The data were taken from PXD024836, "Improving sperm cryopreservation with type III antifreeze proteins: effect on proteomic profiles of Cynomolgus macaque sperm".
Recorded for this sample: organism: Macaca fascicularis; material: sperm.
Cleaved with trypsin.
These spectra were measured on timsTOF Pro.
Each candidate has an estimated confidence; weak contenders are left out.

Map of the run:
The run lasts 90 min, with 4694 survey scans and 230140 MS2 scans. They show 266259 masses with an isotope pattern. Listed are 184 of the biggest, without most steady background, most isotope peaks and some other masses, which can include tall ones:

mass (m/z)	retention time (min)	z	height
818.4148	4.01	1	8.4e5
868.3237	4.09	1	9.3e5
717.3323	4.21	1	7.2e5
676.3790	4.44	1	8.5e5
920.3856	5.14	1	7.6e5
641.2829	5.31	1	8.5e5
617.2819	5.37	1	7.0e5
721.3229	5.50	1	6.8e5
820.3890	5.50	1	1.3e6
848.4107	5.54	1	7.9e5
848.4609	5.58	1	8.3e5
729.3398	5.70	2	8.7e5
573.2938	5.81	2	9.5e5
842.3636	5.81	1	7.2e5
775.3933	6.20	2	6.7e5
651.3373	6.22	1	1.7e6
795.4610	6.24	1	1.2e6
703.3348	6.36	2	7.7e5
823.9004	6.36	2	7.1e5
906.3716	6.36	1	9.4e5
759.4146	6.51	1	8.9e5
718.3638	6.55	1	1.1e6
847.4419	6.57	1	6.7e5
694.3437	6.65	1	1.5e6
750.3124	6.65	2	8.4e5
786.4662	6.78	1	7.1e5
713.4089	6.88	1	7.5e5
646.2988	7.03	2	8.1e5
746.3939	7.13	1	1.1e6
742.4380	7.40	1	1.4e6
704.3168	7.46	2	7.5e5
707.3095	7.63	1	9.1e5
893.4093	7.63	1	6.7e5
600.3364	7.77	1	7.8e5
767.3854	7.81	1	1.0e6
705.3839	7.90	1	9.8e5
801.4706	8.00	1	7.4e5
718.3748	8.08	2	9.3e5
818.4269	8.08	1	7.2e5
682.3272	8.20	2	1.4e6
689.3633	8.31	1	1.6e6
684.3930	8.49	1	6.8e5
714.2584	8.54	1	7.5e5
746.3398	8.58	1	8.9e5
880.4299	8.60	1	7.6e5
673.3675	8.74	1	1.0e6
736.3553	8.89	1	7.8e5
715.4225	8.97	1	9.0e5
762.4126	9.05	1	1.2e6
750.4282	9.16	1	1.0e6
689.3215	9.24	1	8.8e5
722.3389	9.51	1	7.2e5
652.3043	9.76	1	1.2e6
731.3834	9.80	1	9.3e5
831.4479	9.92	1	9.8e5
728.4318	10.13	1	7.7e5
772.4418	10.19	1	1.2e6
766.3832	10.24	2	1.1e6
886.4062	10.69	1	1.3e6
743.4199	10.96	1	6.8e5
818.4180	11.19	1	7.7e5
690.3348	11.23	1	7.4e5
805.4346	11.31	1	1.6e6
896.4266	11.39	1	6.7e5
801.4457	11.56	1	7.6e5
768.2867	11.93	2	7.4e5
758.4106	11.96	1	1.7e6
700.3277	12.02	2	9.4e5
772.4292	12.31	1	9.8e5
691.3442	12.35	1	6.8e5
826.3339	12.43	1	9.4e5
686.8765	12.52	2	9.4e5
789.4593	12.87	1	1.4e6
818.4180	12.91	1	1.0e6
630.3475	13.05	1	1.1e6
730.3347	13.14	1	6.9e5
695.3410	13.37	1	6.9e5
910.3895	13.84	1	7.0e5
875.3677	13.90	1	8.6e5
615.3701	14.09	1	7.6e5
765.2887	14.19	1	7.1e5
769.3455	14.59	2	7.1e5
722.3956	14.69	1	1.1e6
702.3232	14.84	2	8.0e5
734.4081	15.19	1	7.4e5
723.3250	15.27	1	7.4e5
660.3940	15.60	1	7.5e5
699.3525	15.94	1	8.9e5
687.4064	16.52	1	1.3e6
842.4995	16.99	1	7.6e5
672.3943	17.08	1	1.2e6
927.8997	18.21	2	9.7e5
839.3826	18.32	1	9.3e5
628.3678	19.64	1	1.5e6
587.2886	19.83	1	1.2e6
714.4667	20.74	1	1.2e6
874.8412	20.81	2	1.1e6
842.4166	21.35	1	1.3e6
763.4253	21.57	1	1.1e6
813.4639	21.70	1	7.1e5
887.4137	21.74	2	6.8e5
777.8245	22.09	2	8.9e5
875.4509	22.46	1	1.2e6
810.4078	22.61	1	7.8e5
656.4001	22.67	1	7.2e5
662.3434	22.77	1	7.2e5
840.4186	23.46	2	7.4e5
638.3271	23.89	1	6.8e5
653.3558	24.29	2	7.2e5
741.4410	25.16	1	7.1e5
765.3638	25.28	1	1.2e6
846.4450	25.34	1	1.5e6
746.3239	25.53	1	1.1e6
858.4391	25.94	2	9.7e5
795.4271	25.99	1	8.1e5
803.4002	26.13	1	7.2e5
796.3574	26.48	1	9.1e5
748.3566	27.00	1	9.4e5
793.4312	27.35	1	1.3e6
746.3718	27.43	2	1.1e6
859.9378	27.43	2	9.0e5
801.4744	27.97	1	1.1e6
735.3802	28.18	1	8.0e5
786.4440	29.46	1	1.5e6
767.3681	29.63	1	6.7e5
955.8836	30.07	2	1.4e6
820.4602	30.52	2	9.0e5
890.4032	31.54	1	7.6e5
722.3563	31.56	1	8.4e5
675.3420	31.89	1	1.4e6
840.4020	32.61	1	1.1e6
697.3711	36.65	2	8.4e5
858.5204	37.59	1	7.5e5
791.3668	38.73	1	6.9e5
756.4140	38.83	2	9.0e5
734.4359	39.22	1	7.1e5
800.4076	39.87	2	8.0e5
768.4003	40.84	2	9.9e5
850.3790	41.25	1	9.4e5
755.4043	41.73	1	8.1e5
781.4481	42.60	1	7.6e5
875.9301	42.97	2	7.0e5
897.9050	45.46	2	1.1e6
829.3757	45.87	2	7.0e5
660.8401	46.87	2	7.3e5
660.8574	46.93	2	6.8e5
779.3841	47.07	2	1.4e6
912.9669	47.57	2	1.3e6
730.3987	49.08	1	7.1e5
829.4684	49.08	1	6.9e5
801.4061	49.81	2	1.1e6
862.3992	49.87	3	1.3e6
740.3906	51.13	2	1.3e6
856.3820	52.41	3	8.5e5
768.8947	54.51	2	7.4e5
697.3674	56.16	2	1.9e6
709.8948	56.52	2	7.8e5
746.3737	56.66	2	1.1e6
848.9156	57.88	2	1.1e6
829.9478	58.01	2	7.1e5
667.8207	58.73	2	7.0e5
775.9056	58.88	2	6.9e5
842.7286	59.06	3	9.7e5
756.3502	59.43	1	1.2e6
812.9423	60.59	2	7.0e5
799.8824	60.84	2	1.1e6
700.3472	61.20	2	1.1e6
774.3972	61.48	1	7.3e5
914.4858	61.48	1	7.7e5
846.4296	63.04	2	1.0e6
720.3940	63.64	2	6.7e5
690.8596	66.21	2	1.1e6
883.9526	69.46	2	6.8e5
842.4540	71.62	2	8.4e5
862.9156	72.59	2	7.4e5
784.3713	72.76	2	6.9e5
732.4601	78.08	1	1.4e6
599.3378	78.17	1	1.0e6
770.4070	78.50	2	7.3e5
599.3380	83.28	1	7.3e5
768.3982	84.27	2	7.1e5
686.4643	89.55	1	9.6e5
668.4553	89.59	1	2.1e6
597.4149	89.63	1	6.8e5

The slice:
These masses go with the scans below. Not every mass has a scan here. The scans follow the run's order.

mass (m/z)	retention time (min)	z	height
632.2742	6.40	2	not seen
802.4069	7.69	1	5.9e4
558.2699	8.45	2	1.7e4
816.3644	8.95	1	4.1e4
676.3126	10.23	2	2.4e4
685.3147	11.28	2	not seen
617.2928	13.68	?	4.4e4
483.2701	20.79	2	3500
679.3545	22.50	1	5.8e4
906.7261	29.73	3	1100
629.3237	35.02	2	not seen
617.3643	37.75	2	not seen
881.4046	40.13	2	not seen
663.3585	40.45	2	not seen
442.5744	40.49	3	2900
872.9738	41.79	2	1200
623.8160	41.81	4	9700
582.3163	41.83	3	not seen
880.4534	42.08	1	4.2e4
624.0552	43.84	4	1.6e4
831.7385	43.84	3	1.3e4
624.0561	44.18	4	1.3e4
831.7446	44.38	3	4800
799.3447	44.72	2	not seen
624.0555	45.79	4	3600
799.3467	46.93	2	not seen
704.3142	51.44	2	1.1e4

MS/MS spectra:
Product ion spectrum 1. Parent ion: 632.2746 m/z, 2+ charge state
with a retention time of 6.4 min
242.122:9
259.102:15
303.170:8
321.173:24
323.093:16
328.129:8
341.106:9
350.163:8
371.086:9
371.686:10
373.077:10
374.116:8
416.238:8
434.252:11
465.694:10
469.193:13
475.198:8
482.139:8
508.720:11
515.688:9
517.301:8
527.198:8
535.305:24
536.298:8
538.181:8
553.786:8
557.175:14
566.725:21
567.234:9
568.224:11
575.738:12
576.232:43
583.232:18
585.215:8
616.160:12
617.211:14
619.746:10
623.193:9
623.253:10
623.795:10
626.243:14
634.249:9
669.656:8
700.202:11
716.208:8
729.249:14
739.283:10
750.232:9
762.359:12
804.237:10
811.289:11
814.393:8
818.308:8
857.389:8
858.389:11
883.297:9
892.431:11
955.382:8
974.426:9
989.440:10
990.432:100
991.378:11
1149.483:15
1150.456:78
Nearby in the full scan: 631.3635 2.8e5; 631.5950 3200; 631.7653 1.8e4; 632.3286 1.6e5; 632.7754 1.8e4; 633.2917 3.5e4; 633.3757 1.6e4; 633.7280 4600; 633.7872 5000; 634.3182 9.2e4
Proposed peptides: unidentified

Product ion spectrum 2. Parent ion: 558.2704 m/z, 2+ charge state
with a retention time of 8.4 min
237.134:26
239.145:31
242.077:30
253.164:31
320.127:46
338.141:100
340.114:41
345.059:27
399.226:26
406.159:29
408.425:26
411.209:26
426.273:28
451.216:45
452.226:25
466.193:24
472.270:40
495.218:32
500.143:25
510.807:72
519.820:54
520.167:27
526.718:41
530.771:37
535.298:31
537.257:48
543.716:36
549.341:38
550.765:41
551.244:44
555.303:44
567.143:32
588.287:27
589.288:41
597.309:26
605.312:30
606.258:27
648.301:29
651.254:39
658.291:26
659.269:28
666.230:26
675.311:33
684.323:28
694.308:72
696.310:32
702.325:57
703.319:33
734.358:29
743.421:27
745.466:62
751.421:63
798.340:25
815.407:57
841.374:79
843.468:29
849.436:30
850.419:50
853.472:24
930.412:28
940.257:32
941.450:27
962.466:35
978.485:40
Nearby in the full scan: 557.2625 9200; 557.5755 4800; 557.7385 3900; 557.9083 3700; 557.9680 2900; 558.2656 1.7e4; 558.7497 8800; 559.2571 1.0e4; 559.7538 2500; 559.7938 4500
Proposed peptides:
#1 HEALQDFQK (very strong, 99%)
Peak labels: [(537.257, "y4+"), (849.436, "y7+"), (978.485, "y8+"), (338.141, "b3+"), (694.308, "b6+"), (841.374, "b7+"), (320.127, "b3-H2O+")]

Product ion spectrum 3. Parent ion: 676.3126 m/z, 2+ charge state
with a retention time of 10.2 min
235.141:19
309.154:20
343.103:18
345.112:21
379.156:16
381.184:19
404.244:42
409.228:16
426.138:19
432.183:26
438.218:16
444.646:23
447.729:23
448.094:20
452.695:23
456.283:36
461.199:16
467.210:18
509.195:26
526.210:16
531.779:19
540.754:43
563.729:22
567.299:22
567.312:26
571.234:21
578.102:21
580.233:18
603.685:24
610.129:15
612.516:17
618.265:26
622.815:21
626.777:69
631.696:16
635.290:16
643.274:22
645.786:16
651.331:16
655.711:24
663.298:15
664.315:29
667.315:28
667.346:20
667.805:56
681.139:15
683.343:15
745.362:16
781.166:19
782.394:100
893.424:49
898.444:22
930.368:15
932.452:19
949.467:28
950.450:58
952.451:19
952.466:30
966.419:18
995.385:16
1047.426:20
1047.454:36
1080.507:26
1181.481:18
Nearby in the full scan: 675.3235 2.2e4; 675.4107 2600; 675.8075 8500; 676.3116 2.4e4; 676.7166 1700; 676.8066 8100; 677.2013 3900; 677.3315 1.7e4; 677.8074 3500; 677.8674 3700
Proposed peptides:
#1 VGNMGQ(-17.03)TNYVASK (moderate, 65%)
#2 VGNMGQTN(-17.03)YVASK (very weak, 5%)
The fragments leave the site open.
Peak labels (top candidate): [(404.244, "y4+"), (567.312, "y5+"), (782.394, "y7+"), (893.424, "y8+"), (950.450, "y9+"), (626.777, "y12++"), (1047.454, "b10+"), (664.315, "y6-NH3+"), (438.218, "y8-H2O++"), (932.452, "y9-H2O+"), (467.210, "y9-NH3++"), (618.265, "y12-NH3++"), (930.368, "b9-H2O+"), (667.315, "precursor-H2O++"), (667.805, "precursor-NH3++"), (379.156, "int TNY")]

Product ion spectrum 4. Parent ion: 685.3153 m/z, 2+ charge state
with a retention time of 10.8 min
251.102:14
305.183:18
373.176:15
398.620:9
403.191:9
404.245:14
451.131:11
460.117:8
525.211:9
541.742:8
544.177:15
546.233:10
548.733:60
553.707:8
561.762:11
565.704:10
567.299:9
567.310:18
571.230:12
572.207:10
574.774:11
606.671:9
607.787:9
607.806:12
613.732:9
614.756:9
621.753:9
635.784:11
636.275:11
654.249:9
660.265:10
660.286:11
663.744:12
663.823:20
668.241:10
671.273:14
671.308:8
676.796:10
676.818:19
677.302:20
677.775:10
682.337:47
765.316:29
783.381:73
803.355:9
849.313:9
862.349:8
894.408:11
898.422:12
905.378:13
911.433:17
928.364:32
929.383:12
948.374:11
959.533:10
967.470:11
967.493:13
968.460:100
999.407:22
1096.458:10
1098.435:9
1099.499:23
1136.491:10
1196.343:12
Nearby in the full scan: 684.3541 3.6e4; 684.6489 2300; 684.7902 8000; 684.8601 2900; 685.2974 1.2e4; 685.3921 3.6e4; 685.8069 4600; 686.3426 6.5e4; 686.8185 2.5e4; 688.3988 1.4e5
Proposed peptides:
#1 VGNMGQTN(+0.98)YVASK (very strong, 99%)
Peak labels: [(305.183, "y3+"), (404.245, "y4+"), (567.310, "y5+"), (682.337, "y6+"), (783.381, "y7+"), (911.433, "y8+"), (968.460, "y9+"), (1099.499, "y10+"), (635.784, "y12++"), (1136.491, "b11+"), (894.408, "y8-NH3+"), (541.742, "y10-NH3++"), (671.273, "b7-NH3+"), (948.374, "b9-H2O+"), (676.796, "precursor-NH3++")]

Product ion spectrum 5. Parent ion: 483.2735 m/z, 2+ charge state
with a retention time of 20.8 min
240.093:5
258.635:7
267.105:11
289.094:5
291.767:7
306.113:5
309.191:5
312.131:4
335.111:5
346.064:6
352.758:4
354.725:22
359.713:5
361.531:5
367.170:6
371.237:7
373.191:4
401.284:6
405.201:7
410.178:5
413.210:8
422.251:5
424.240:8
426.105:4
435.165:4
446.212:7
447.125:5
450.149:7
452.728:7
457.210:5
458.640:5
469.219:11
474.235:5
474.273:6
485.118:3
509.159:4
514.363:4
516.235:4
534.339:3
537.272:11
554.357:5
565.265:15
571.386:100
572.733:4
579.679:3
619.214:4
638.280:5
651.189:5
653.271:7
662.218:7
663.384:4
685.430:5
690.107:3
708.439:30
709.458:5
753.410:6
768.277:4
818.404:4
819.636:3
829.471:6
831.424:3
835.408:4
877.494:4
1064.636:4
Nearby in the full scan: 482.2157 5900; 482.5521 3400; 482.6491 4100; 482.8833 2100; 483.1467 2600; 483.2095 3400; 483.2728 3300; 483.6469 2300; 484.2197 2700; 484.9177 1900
Proposed peptides:
#1 AGEHGLIIR (very strong, 98%)
Peak labels: [(401.284, "y3+"), (514.363, "y4+"), (571.386, "y5+"), (708.439, "y6+"), (354.725, "y6++"), (565.265, "b6+"), (554.357, "y5-NH3+"), (240.093, "b3-H2O+"), (537.272, "a6+"), (474.273, "precursor-H2O++"), (267.105, "int EH")]

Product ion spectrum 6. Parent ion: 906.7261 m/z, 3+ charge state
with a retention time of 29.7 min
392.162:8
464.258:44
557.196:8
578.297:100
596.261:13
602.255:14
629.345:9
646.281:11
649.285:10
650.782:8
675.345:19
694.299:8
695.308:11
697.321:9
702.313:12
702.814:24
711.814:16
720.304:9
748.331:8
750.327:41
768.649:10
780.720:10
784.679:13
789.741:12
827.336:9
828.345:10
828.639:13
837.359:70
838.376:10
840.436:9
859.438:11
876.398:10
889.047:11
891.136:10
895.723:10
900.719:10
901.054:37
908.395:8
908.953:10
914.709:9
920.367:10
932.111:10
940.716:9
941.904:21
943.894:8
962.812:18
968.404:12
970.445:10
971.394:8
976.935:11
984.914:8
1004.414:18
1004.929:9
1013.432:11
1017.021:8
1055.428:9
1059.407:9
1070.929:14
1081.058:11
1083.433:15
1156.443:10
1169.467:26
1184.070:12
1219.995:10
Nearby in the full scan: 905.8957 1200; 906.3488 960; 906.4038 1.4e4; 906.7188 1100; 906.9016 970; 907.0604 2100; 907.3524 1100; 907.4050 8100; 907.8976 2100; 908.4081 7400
Proposed peptides:
#1 HQVVNPPSC(+57.02)DSSLQSNMSGPGFC(+57.02)GR (strong, 90%)
Peak labels: [(392.162, "y3+"), (596.261, "y5+"), (750.327, "y7+"), (837.359, "y8+"), (968.404, "y9+"), (1169.467, "y11+"), (649.285, "y12++"), (1070.929, "y20++"), (464.258, "b4+"), (578.297, "b5+"), (675.345, "b6+"), (859.438, "b8+"), (984.914, "b18++"), (1013.432, "b19++"), (602.255, "b11-H2O++"), (646.281, "b12-NH3++"), (702.313, "b13-H2O++"), (702.814, "b13-NH3++"), (1004.414, "b19-H2O++"), (1004.929, "b19-NH3++"), (900.719, "precursor-H2O+++"), (901.054, "precursor-NH3+++"), (557.196, "int PPSC(+57.02)D")]

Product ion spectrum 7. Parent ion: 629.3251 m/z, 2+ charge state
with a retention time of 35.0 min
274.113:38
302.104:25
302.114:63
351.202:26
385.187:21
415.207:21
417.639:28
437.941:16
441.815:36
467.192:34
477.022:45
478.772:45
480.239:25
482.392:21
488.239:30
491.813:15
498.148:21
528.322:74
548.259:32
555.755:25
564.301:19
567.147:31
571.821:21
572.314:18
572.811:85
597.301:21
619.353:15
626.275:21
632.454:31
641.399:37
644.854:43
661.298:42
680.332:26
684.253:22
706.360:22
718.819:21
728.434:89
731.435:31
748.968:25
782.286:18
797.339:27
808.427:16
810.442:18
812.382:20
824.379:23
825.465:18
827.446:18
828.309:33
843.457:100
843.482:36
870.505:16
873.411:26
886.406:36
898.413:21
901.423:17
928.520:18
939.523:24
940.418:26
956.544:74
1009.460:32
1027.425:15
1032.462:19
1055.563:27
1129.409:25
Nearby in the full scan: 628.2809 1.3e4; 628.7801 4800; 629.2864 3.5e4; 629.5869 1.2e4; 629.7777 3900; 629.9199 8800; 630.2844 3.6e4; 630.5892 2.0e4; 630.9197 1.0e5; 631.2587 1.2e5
Proposed peptides:
#1 DWLDSIRPQK (very strong, 99%)
Peak labels: [(528.322, "y4+"), (641.399, "y5+"), (728.434, "y6+"), (843.457, "y7+"), (956.544, "y8+"), (478.772, "y8++"), (571.821, "y9++"), (302.114, "b2+"), (825.465, "y7-H2O+"), (939.523, "y8-NH3+"), (274.113, "a2+")]

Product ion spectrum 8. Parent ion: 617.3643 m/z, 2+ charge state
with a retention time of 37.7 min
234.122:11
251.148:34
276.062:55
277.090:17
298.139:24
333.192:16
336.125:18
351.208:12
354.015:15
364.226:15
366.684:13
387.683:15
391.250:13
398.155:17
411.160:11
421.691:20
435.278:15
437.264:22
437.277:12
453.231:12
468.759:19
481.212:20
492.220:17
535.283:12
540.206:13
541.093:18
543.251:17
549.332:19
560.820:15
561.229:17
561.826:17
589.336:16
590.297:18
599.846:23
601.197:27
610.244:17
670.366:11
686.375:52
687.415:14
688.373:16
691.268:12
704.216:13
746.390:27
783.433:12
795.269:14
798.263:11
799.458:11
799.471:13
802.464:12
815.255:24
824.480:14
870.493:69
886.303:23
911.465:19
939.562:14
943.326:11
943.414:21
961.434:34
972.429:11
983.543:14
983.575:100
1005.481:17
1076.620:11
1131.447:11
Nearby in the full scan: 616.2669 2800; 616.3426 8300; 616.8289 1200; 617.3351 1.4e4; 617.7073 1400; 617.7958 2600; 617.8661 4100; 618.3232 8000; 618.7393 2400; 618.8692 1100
Proposed peptides:
#1 LHLAIPAEITR (very strong, 99%)
Peak labels: [(686.375, "y6+"), (799.458, "y7+"), (870.493, "y8+"), (983.575, "y9+"), (560.820, "y10++"), (251.148, "b2+"), (364.226, "b3+"), (298.139, "int PAE")]

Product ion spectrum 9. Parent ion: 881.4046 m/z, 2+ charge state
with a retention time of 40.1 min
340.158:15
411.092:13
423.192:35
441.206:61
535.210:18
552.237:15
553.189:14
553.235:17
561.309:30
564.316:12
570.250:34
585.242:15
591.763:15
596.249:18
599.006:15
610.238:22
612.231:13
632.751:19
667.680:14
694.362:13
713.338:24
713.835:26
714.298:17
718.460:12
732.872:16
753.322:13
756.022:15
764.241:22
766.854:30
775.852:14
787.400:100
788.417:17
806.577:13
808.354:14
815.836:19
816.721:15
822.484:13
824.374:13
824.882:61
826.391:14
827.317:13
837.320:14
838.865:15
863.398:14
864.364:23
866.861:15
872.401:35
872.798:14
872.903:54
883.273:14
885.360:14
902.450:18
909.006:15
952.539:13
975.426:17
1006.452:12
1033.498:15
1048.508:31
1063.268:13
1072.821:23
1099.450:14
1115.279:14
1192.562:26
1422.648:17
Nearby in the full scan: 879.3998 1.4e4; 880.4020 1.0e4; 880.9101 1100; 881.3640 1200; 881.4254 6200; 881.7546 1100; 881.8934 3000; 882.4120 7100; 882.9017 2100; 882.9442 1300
Proposed peptides:
#1 NPQTEGSFNPEWSLR (very strong, 99%)
Peak labels: [(561.309, "y4+"), (787.400, "y6+"), (1048.508, "y8+"), (1192.562, "y10+"), (1422.648, "y12+"), (775.852, "y13++"), (824.374, "y14++"), (340.158, "b3+"), (441.206, "b4+"), (570.250, "b5+"), (714.298, "b7+"), (766.854, "y13-H2O++"), (423.192, "b4-H2O+"), (552.237, "b5-H2O+"), (610.238, "b6-NH3+"), (872.401, "precursor-H2O++"), (872.903, "precursor-NH3++")]

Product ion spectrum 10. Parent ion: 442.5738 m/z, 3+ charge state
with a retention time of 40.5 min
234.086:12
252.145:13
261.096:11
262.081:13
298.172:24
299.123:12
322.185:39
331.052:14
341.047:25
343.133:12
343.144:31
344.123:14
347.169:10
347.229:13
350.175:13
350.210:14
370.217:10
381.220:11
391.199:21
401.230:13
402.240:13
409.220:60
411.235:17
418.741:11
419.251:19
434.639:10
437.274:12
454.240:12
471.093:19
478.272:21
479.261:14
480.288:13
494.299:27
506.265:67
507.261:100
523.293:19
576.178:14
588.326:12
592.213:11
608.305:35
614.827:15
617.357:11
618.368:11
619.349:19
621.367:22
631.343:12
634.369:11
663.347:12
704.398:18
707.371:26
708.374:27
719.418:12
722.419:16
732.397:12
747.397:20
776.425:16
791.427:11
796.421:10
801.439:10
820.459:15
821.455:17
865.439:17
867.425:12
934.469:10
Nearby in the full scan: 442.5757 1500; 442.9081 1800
Proposed peptides:
#1 PSLAHLVTC(+57.02)LSK (very strong, 99%)
Peak labels: [(347.229, "y3+"), (507.261, "y4+"), (608.305, "y5+"), (707.371, "y6+"), (820.459, "y7+"), (479.261, "y8++"), (614.827, "y11++"), (298.172, "b3+"), (506.265, "b5+"), (619.349, "b6+"), (401.230, "b8-H2O++"), (478.272, "a5+"), (322.185, "int LAH"), (409.220, "int SLAH")]

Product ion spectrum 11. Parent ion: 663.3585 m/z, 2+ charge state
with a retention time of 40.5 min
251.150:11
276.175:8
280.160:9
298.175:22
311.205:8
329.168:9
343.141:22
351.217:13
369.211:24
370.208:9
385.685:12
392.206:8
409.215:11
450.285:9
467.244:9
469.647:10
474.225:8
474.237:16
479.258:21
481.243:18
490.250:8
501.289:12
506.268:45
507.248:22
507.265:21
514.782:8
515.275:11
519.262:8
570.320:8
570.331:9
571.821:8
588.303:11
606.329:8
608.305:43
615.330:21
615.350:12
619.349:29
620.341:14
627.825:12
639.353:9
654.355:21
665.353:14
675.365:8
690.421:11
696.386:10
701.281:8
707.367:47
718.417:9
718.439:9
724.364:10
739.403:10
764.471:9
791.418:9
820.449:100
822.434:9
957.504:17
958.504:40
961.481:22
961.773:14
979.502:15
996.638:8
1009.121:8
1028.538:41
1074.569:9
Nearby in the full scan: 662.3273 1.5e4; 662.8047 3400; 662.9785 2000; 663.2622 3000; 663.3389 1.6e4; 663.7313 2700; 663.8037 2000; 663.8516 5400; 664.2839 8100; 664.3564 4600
Same neutral mass as scan 10, in a different charge state and at about the same time. The peaks in common include that scan's b3+, b5+, b6+, y4+, y5+, y6+, y7+ and y8++.
Proposed peptides:
#1 PSLAHLVTC(+57.02)LSK (very strong, 99%)
Peak labels: [(507.265, "y4+"), (608.305, "y5+"), (707.367, "y6+"), (820.449, "y7+"), (957.504, "y8+"), (479.258, "y8++"), (1028.538, "y9+"), (514.782, "y9++"), (298.175, "b3+"), (369.211, "b4+"), (506.268, "b5+"), (619.349, "b6+"), (718.417, "b7+"), (979.502, "b9+"), (490.250, "b9++"), (606.329, "y11-NH3++"), (280.160, "b3-H2O+"), (961.481, "b9-H2O+"), (481.243, "b9-H2O++"), (1074.569, "b10-H2O+"), (690.421, "a7+"), (654.355, "precursor-H2O++"), (251.150, "int HL"), (409.215, "int SLAH")]

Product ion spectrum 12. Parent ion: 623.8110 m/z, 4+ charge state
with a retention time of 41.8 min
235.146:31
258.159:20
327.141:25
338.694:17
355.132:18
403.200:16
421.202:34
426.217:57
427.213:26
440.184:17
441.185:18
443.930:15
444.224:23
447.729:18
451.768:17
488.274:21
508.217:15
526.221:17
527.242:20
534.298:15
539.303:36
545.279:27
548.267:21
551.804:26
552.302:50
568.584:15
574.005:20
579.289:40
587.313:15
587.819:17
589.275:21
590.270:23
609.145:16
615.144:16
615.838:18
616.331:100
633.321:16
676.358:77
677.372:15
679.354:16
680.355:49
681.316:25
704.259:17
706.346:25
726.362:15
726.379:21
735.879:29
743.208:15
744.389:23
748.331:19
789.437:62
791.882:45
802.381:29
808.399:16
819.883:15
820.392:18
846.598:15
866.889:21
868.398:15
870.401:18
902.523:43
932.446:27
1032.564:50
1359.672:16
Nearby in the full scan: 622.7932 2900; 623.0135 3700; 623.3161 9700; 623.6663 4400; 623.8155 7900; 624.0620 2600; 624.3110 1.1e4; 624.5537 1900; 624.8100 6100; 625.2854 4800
Proposed peptides:
#1 YVGTWVNGQQEGAAELIHLNHR (very strong, 99%)
Peak labels: [(426.217, "y3+"), (539.303, "y4+"), (676.358, "y5+"), (789.437, "y6+"), (902.523, "y7+"), (451.768, "y7++"), (551.804, "y9++"), (587.313, "y10++"), (615.838, "y11++"), (680.355, "y12++"), (744.389, "y13++"), (808.399, "y14++"), (421.202, "b4+"), (706.346, "b6+"), (820.392, "b7+"), (735.879, "y13-NH3++"), (403.200, "b4-H2O+"), (589.275, "b5-H2O+"), (802.381, "b7-H2O+"), (235.146, "a2+"), (587.819, "y10++ M+1")]

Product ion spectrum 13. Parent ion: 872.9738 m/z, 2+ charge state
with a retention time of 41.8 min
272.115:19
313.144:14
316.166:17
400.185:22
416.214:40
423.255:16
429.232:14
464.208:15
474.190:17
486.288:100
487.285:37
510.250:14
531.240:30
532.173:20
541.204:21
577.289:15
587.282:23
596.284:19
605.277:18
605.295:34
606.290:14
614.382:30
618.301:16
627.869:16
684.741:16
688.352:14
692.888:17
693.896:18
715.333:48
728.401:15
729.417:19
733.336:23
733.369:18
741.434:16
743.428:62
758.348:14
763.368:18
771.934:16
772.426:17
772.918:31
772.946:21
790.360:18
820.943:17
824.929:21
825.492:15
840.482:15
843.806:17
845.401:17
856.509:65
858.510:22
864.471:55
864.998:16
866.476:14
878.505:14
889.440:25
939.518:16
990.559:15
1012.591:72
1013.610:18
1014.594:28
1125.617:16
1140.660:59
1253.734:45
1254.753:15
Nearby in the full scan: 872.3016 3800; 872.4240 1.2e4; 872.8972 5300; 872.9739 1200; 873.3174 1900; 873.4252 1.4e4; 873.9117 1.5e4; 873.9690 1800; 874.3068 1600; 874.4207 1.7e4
Proposed peptides:
#1 TTSAMLQGVLEKPLEK (very strong, 99%)
Peak labels: [(486.288, "y4+"), (614.382, "y5+"), (743.428, "y6+"), (856.509, "y7+"), (1012.591, "y9+"), (1140.660, "y10+"), (1253.734, "y11+"), (692.888, "y12++"), (728.401, "y13++"), (771.934, "y14++"), (605.295, "b6+"), (790.360, "b8+"), (889.440, "b9+"), (474.190, "b5-H2O+"), (587.282, "b6-H2O+"), (715.333, "b7-H2O+"), (864.471, "precursor-NH3++"), (316.166, "int AML")]

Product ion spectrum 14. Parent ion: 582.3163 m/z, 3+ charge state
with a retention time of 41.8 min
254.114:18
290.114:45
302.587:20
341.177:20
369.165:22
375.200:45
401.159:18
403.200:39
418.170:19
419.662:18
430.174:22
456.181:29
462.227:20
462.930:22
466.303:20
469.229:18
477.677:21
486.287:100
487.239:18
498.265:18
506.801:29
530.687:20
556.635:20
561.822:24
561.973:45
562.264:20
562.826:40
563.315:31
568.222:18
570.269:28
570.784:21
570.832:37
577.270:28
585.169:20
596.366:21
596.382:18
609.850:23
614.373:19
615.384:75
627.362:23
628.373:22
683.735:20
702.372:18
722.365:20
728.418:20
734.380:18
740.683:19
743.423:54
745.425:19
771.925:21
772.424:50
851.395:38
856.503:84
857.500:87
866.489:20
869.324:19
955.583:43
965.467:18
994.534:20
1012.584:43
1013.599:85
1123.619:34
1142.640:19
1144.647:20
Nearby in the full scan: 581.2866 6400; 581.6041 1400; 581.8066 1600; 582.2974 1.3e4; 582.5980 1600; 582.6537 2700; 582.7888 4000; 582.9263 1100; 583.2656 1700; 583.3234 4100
The same neutral mass as scan 13, in a different charge state and at about the same time. Recurring here: that scan's y4+, y5+, y6+, y7+, y9+, y13++ and y14++.
Proposed peptides:
#1 TTSAMLQGVLEKPLEK (very strong, 99%)
Peak labels: [(486.287, "y4+"), (614.373, "y5+"), (743.423, "y6+"), (856.503, "y7+"), (955.583, "y8+"), (1012.584, "y9+"), (506.801, "y9++"), (570.832, "y10++"), (627.362, "y11++"), (728.418, "y13++"), (771.925, "y14++"), (596.382, "y5-H2O+"), (1123.619, "y10-NH3+"), (561.822, "y10-H2O++"), (290.114, "int SAM"), (403.200, "int SAML"), (857.500, "y7+ M+1")]

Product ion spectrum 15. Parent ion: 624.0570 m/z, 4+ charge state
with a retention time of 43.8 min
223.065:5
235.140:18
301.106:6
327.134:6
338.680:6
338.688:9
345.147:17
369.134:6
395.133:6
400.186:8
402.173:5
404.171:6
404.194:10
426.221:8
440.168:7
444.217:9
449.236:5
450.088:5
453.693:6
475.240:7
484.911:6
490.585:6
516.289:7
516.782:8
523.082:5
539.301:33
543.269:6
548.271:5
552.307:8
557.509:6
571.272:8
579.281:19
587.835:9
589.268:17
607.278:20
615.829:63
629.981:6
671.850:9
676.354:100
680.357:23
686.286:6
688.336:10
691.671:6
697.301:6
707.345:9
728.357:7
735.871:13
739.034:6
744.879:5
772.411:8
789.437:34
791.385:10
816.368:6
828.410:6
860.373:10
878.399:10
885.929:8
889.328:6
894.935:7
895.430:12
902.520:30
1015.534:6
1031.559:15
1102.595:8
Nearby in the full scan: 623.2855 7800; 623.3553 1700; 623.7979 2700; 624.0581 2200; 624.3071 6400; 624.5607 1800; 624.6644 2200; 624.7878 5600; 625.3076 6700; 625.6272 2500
Against scan 12, the neutral mass is about 0.98 Da heavier. Shared peaks include that scan's y3+, y4+, y5+, y6+, y7+, y11++ and y12++.
Proposed peptides:
#1 YVGTWVN(+0.98)GQQEGAAELIHLNHR (moderate, 65%)
#2 YVGTWVNGQQ(+0.98)EGAAELIHLNHR (very weak, 20%)
#3 YVGTWVNGQQEGAAELIHLNHR selected as M+1 (very weak, 10%)
Peak labels (top candidate): [(426.221, "y3+"), (539.301, "y4+"), (676.354, "y5+"), (338.680, "y5++"), (789.437, "y6+"), (902.520, "y7+"), (1031.559, "y8+"), (516.289, "y8++"), (1102.595, "y9+"), (615.829, "y11++"), (680.357, "y12++"), (691.671, "y18+++"), (607.278, "b5+"), (878.399, "b8+"), (772.411, "y6-NH3+"), (735.871, "y13-NH3++"), (828.410, "y15-NH3++"), (885.929, "y16-NH3++"), (589.268, "b5-H2O+"), (688.336, "b6-H2O+"), (860.373, "b8-H2O+"), (235.140, "a2+"), (579.281, "a5+"), (444.217, "int VGTW")]

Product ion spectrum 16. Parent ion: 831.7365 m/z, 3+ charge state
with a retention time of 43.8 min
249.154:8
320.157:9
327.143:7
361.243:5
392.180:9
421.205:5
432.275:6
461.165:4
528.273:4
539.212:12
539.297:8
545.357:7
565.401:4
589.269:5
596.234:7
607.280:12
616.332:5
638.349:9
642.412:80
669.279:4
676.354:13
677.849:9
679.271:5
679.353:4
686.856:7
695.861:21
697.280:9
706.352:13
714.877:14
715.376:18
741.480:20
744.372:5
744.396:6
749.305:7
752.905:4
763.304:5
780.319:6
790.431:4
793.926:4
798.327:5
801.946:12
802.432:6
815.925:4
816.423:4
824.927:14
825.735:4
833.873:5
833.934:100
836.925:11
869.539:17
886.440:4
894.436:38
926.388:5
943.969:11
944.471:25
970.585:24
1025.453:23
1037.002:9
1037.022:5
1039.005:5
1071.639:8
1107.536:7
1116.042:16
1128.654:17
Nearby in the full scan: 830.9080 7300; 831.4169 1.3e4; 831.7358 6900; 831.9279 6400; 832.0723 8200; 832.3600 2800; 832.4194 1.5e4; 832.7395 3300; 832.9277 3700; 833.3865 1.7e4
Compared with scan 12, the neutral mass is about 0.97 Da heavier. The peaks in common include that scan's b4+, b6+, y4+, y5+ and y13++.
Proposed peptides:
#1 YVGTWVN(+0.98)GQQEGAAELIHLNHR (strong, 90%)
Peak labels: [(539.297, "y4+"), (676.354, "y5+"), (744.396, "y13++"), (836.925, "y15++"), (894.436, "y16++"), (943.969, "y17++"), (1037.022, "y18++"), (1116.042, "y20++"), (320.157, "b3+"), (421.205, "b4+"), (607.280, "b5+"), (706.352, "b6+"), (1107.536, "y20-NH3++"), (589.269, "b5-H2O+"), (825.735, "precursor-H2O+++")]

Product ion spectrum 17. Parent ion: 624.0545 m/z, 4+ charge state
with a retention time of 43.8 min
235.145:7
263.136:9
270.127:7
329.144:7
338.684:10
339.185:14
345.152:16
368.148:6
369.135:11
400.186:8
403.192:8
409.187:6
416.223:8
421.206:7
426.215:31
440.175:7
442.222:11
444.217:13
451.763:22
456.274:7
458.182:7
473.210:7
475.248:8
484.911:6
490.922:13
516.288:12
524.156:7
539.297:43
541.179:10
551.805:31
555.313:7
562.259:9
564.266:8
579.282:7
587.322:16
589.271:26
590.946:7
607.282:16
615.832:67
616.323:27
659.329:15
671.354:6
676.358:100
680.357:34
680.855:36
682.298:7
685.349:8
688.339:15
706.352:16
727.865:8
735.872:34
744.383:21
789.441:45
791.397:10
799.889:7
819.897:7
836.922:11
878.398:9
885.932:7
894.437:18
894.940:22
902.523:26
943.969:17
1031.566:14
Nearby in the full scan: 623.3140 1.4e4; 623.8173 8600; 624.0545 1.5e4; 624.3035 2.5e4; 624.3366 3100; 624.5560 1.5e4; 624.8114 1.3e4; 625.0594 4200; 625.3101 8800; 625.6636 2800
The same neutral mass as scan 16, at another charge and at about the same time. Shared peaks include that scan's b5+, b6+, y4+, y5+, y13++, y15++, y16++ and y17++.
Proposed peptides:
#1 YVGTWVN(+0.98)GQQEGAAELIHLNHR (very strong, 98%)
Peak labels: [(426.215, "y3+"), (539.297, "y4+"), (676.358, "y5+"), (338.684, "y5++"), (789.441, "y6+"), (902.523, "y7+"), (451.763, "y7++"), (1031.566, "y8+"), (516.288, "y8++"), (551.805, "y9++"), (587.322, "y10++"), (615.832, "y11++"), (680.357, "y12++"), (744.383, "y13++"), (836.922, "y15++"), (894.437, "y16++"), (943.969, "y17++"), (263.136, "b2+"), (421.206, "b4+"), (607.282, "b5+"), (706.352, "b6+"), (878.398, "b8+"), (409.187, "y3-NH3+"), (659.329, "y5-NH3+"), (671.354, "y12-H2O++"), (735.872, "y13-NH3++"), (403.192, "b4-H2O+"), (589.271, "b5-H2O+"), (688.339, "b6-H2O+"), (235.145, "a2+"), (329.144, "int EGAA"), (345.152, "int GTW"), (680.855, "y12++ M+1"), (894.940, "y16++ M+1")]

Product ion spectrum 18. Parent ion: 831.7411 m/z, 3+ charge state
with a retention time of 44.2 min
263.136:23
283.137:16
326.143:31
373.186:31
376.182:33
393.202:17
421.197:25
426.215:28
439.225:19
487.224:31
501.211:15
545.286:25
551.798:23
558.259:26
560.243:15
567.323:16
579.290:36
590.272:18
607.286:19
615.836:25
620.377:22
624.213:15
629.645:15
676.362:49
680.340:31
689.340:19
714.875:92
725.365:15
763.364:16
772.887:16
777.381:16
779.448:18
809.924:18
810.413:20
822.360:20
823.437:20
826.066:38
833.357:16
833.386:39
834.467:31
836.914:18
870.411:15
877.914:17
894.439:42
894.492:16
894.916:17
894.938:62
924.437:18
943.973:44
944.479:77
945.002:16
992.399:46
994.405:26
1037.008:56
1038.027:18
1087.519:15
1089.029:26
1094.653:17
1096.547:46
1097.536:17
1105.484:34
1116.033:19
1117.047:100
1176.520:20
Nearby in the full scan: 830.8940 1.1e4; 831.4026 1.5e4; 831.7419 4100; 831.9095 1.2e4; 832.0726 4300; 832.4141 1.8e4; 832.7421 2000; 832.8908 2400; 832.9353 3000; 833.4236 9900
The same neutral mass as scan 17, at another charge and at about the same time. Recurring here: scan 17's b5+, y3+, y5+, y9++, y11++, y15++, y16++ and y17++.
Proposed peptides:
#1 YVGTWVN(+0.98)GQQEGAAELIHLNHR (strong, 85%)
Peak labels: [(426.215, "y3+"), (676.362, "y5+"), (551.798, "y9++"), (615.836, "y11++"), (836.914, "y15++"), (894.439, "y16++"), (943.973, "y17++"), (1037.008, "y18++"), (1087.519, "y19++"), (1116.033, "y20++"), (263.136, "b2+"), (421.197, "b4+"), (607.286, "b5+"), (579.290, "a5+"), (826.066, "precursor-NH3+++"), (894.938, "y16++ M+1"), (944.479, "y17++ M+1")]

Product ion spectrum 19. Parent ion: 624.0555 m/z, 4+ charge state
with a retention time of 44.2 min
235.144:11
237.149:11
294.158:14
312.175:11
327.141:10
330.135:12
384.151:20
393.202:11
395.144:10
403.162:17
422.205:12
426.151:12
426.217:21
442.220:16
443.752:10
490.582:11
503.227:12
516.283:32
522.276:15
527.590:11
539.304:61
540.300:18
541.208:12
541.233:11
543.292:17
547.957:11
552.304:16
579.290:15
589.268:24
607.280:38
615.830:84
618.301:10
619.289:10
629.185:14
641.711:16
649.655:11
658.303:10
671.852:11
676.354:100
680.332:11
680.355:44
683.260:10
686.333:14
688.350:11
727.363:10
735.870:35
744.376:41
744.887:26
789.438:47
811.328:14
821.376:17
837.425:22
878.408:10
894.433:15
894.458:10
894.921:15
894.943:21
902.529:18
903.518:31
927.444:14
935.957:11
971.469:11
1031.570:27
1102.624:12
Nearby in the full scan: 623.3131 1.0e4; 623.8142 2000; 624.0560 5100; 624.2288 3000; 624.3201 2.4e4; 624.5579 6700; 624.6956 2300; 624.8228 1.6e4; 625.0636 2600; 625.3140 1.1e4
Same precursor as scan 17 and at about the same time. The peaks in common include scan 17's y6+, y7+, y8+, y8++, y11++, y12++, y13++ and y16++.
Proposed peptides:
#1 YVGTWVN(+0.98)GQQEGAAELIHLNHR (strong, 90%)
Peak labels: [(312.175, "y2+"), (426.217, "y3+"), (539.304, "y4+"), (676.354, "y5+"), (789.438, "y6+"), (902.529, "y7+"), (1031.570, "y8+"), (516.283, "y8++"), (1102.624, "y9+"), (615.830, "y11++"), (680.355, "y12++"), (744.376, "y13++"), (894.433, "y16++"), (607.280, "b5+"), (821.376, "b7+"), (878.408, "b8+"), (522.276, "y4-NH3+"), (543.292, "y9-NH3++"), (671.852, "y12-NH3++"), (735.870, "y13-NH3++"), (589.268, "b5-H2O+"), (688.350, "b6-H2O+"), (235.144, "a2+"), (579.290, "a5+"), (894.943, "y16++ M+1")]

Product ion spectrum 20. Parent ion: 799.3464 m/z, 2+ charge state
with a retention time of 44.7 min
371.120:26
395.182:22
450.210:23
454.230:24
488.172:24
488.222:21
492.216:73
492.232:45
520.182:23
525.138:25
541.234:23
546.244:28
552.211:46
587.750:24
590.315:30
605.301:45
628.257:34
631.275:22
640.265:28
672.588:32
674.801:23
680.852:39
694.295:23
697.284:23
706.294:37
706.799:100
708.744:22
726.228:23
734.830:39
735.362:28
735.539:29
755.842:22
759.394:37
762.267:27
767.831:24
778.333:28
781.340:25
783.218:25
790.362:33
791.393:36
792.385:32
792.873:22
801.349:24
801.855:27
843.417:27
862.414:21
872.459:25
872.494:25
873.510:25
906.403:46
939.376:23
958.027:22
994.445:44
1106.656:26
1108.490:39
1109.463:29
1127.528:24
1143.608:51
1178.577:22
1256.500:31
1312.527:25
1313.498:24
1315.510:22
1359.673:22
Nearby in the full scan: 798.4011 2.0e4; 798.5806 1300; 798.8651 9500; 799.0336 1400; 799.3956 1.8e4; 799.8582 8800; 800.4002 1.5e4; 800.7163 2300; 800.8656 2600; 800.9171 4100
Proposed peptides:
#1 SVVGM(+15.99)DSDWLMGER (very strong, 99%)
Peak labels: [(492.216, "y4+"), (605.301, "y5+"), (791.393, "y6+"), (906.403, "y7+"), (1108.490, "y9+"), (628.257, "y10++"), (1312.527, "y11+"), (706.294, "y12++"), (755.842, "y13++"), (488.222, "y8-H2O++"), (697.284, "y12-H2O++"), (790.362, "precursor-H2O++")]

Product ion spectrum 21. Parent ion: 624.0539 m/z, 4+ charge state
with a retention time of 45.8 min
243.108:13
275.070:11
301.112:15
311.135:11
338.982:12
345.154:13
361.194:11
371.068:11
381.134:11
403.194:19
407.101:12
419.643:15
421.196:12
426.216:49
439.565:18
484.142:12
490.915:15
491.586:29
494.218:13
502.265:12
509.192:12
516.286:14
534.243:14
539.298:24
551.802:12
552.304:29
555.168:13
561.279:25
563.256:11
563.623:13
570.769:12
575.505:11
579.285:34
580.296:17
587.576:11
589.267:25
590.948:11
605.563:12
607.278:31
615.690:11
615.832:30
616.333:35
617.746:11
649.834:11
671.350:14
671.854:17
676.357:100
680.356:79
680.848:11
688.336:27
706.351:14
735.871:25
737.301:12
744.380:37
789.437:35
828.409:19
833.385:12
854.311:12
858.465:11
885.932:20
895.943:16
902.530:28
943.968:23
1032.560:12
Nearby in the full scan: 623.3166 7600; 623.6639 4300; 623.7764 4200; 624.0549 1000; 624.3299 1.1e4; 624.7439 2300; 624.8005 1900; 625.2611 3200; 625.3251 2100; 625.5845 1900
Same neutral mass as scan 16, in a different charge state, but 2 min later. The peaks in common include that scan's b4+, b5+, b6+, y4+, y5+, y13++ and y17++.
Proposed peptides:
#1 YVGTWVN(+0.98)GQQEGAAELIHLNHR (strong, 90%)
#2 YVGTWVNGQ(+0.98)QEGAAELIHLNHR (very weak, 5%)
The fragments leave the site open.
Peak labels (top candidate): [(426.216, "y3+"), (539.298, "y4+"), (676.357, "y5+"), (789.437, "y6+"), (902.530, "y7+"), (516.286, "y8++"), (551.802, "y9++"), (615.832, "y11++"), (680.356, "y12++"), (744.380, "y13++"), (943.968, "y17++"), (421.196, "b4+"), (607.278, "b5+"), (706.351, "b6+"), (671.350, "y12-H2O++"), (735.871, "y13-NH3++"), (828.409, "y15-NH3++"), (885.932, "y16-NH3++"), (403.194, "b4-H2O+"), (589.267, "b5-H2O+"), (688.336, "b6-H2O+"), (579.285, "a5+"), (301.112, "int N(+0.98)GQ"), (345.154, "int GTW"), (616.333, "y11++ M+1"), (671.854, "y12-H2O++ M+1")]

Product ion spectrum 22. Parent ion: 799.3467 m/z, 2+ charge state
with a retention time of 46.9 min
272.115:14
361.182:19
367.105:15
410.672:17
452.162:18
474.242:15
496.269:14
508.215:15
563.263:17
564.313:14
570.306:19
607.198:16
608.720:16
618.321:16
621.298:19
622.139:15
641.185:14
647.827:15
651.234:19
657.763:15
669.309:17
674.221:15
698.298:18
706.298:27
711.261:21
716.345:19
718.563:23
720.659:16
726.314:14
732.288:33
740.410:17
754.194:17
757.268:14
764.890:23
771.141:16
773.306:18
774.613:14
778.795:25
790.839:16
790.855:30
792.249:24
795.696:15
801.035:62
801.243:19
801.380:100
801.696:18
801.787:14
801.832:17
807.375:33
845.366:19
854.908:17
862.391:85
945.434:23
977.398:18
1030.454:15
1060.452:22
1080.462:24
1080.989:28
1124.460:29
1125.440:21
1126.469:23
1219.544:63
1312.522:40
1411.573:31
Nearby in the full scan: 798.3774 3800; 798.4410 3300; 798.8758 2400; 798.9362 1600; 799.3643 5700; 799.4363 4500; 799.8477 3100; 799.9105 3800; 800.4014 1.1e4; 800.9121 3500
Proposed peptides:
#1 SVVGMDSDWLM(+15.99)GER (very strong, 99%)
Peak labels: [(361.182, "y3+"), (508.215, "y4+"), (621.298, "y5+"), (807.375, "y6+"), (1124.460, "y9+"), (1312.522, "y11+"), (706.298, "y12++"), (977.398, "b9+"), (945.434, "y8-CH4SO+"), (773.306, "b8-H2O+"), (790.839, "precursor-NH3++")]

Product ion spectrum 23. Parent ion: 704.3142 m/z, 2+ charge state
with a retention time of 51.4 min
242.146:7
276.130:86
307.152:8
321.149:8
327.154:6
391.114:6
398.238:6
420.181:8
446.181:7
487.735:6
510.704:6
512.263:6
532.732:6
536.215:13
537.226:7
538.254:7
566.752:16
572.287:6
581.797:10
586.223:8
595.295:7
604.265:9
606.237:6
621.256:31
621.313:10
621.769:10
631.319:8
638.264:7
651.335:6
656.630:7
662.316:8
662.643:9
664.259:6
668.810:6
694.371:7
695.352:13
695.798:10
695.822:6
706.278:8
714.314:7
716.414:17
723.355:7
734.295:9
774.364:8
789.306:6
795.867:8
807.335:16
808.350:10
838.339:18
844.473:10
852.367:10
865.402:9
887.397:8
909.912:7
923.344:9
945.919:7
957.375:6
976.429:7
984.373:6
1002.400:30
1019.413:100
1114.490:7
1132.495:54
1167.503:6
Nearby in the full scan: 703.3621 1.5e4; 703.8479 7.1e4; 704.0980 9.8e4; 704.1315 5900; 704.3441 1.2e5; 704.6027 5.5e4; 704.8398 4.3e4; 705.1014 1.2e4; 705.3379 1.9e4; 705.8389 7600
Proposed peptides:
#1 FQLPDWHTNSY (moderate, 65%)
Peak labels: [(621.256, "y5+"), (807.335, "y6+"), (1019.413, "y8+"), (1132.495, "y9+"), (566.752, "y9++"), (276.130, "b2+"), (1114.490, "y9-H2O+"), (621.769, "y10-H2O++"), (695.798, "precursor-NH3++"), (242.146, "int QL")]

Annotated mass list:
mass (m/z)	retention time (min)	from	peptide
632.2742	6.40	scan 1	unlabelled
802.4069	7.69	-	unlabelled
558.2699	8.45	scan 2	HEALQDFQK
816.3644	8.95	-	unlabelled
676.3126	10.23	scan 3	VGNMGQ(-17.03)TNYVASK (uncertain)
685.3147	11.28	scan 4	VGNMGQTN(+0.98)YVASK
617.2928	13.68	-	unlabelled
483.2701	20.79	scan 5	AGEHGLIIR
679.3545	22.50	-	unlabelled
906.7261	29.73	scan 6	HQVVNPPSC(+57.02)DSSLQSNMSGPGFC(+57.02)GR
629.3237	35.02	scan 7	DWLDSIRPQK
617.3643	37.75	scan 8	LHLAIPAEITR
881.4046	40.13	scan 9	NPQTEGSFNPEWSLR
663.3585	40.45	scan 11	PSLAHLVTC(+57.02)LSK
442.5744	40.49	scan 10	PSLAHLVTC(+57.02)LSK
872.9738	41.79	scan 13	TTSAMLQGVLEKPLEK
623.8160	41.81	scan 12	YVGTWVNGQQEGAAELIHLNHR
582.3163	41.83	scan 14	TTSAMLQGVLEKPLEK
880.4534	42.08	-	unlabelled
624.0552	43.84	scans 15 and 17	YVGTWVN(+0.98)GQQEGAAELIHLNHR
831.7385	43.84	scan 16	YVGTWVN(+0.98)GQQEGAAELIHLNHR
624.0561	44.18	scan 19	YVGTWVN(+0.98)GQQEGAAELIHLNHR
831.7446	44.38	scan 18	YVGTWVN(+0.98)GQQEGAAELIHLNHR
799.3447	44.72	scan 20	SVVGM(+15.99)DSDWLMGER
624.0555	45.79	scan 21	YVGTWVN(+0.98)GQQEGAAELIHLNHR (site uncertain)
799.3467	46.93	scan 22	SVVGMDSDWLM(+15.99)GER
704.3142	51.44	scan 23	FQLPDWHTNSY (uncertain)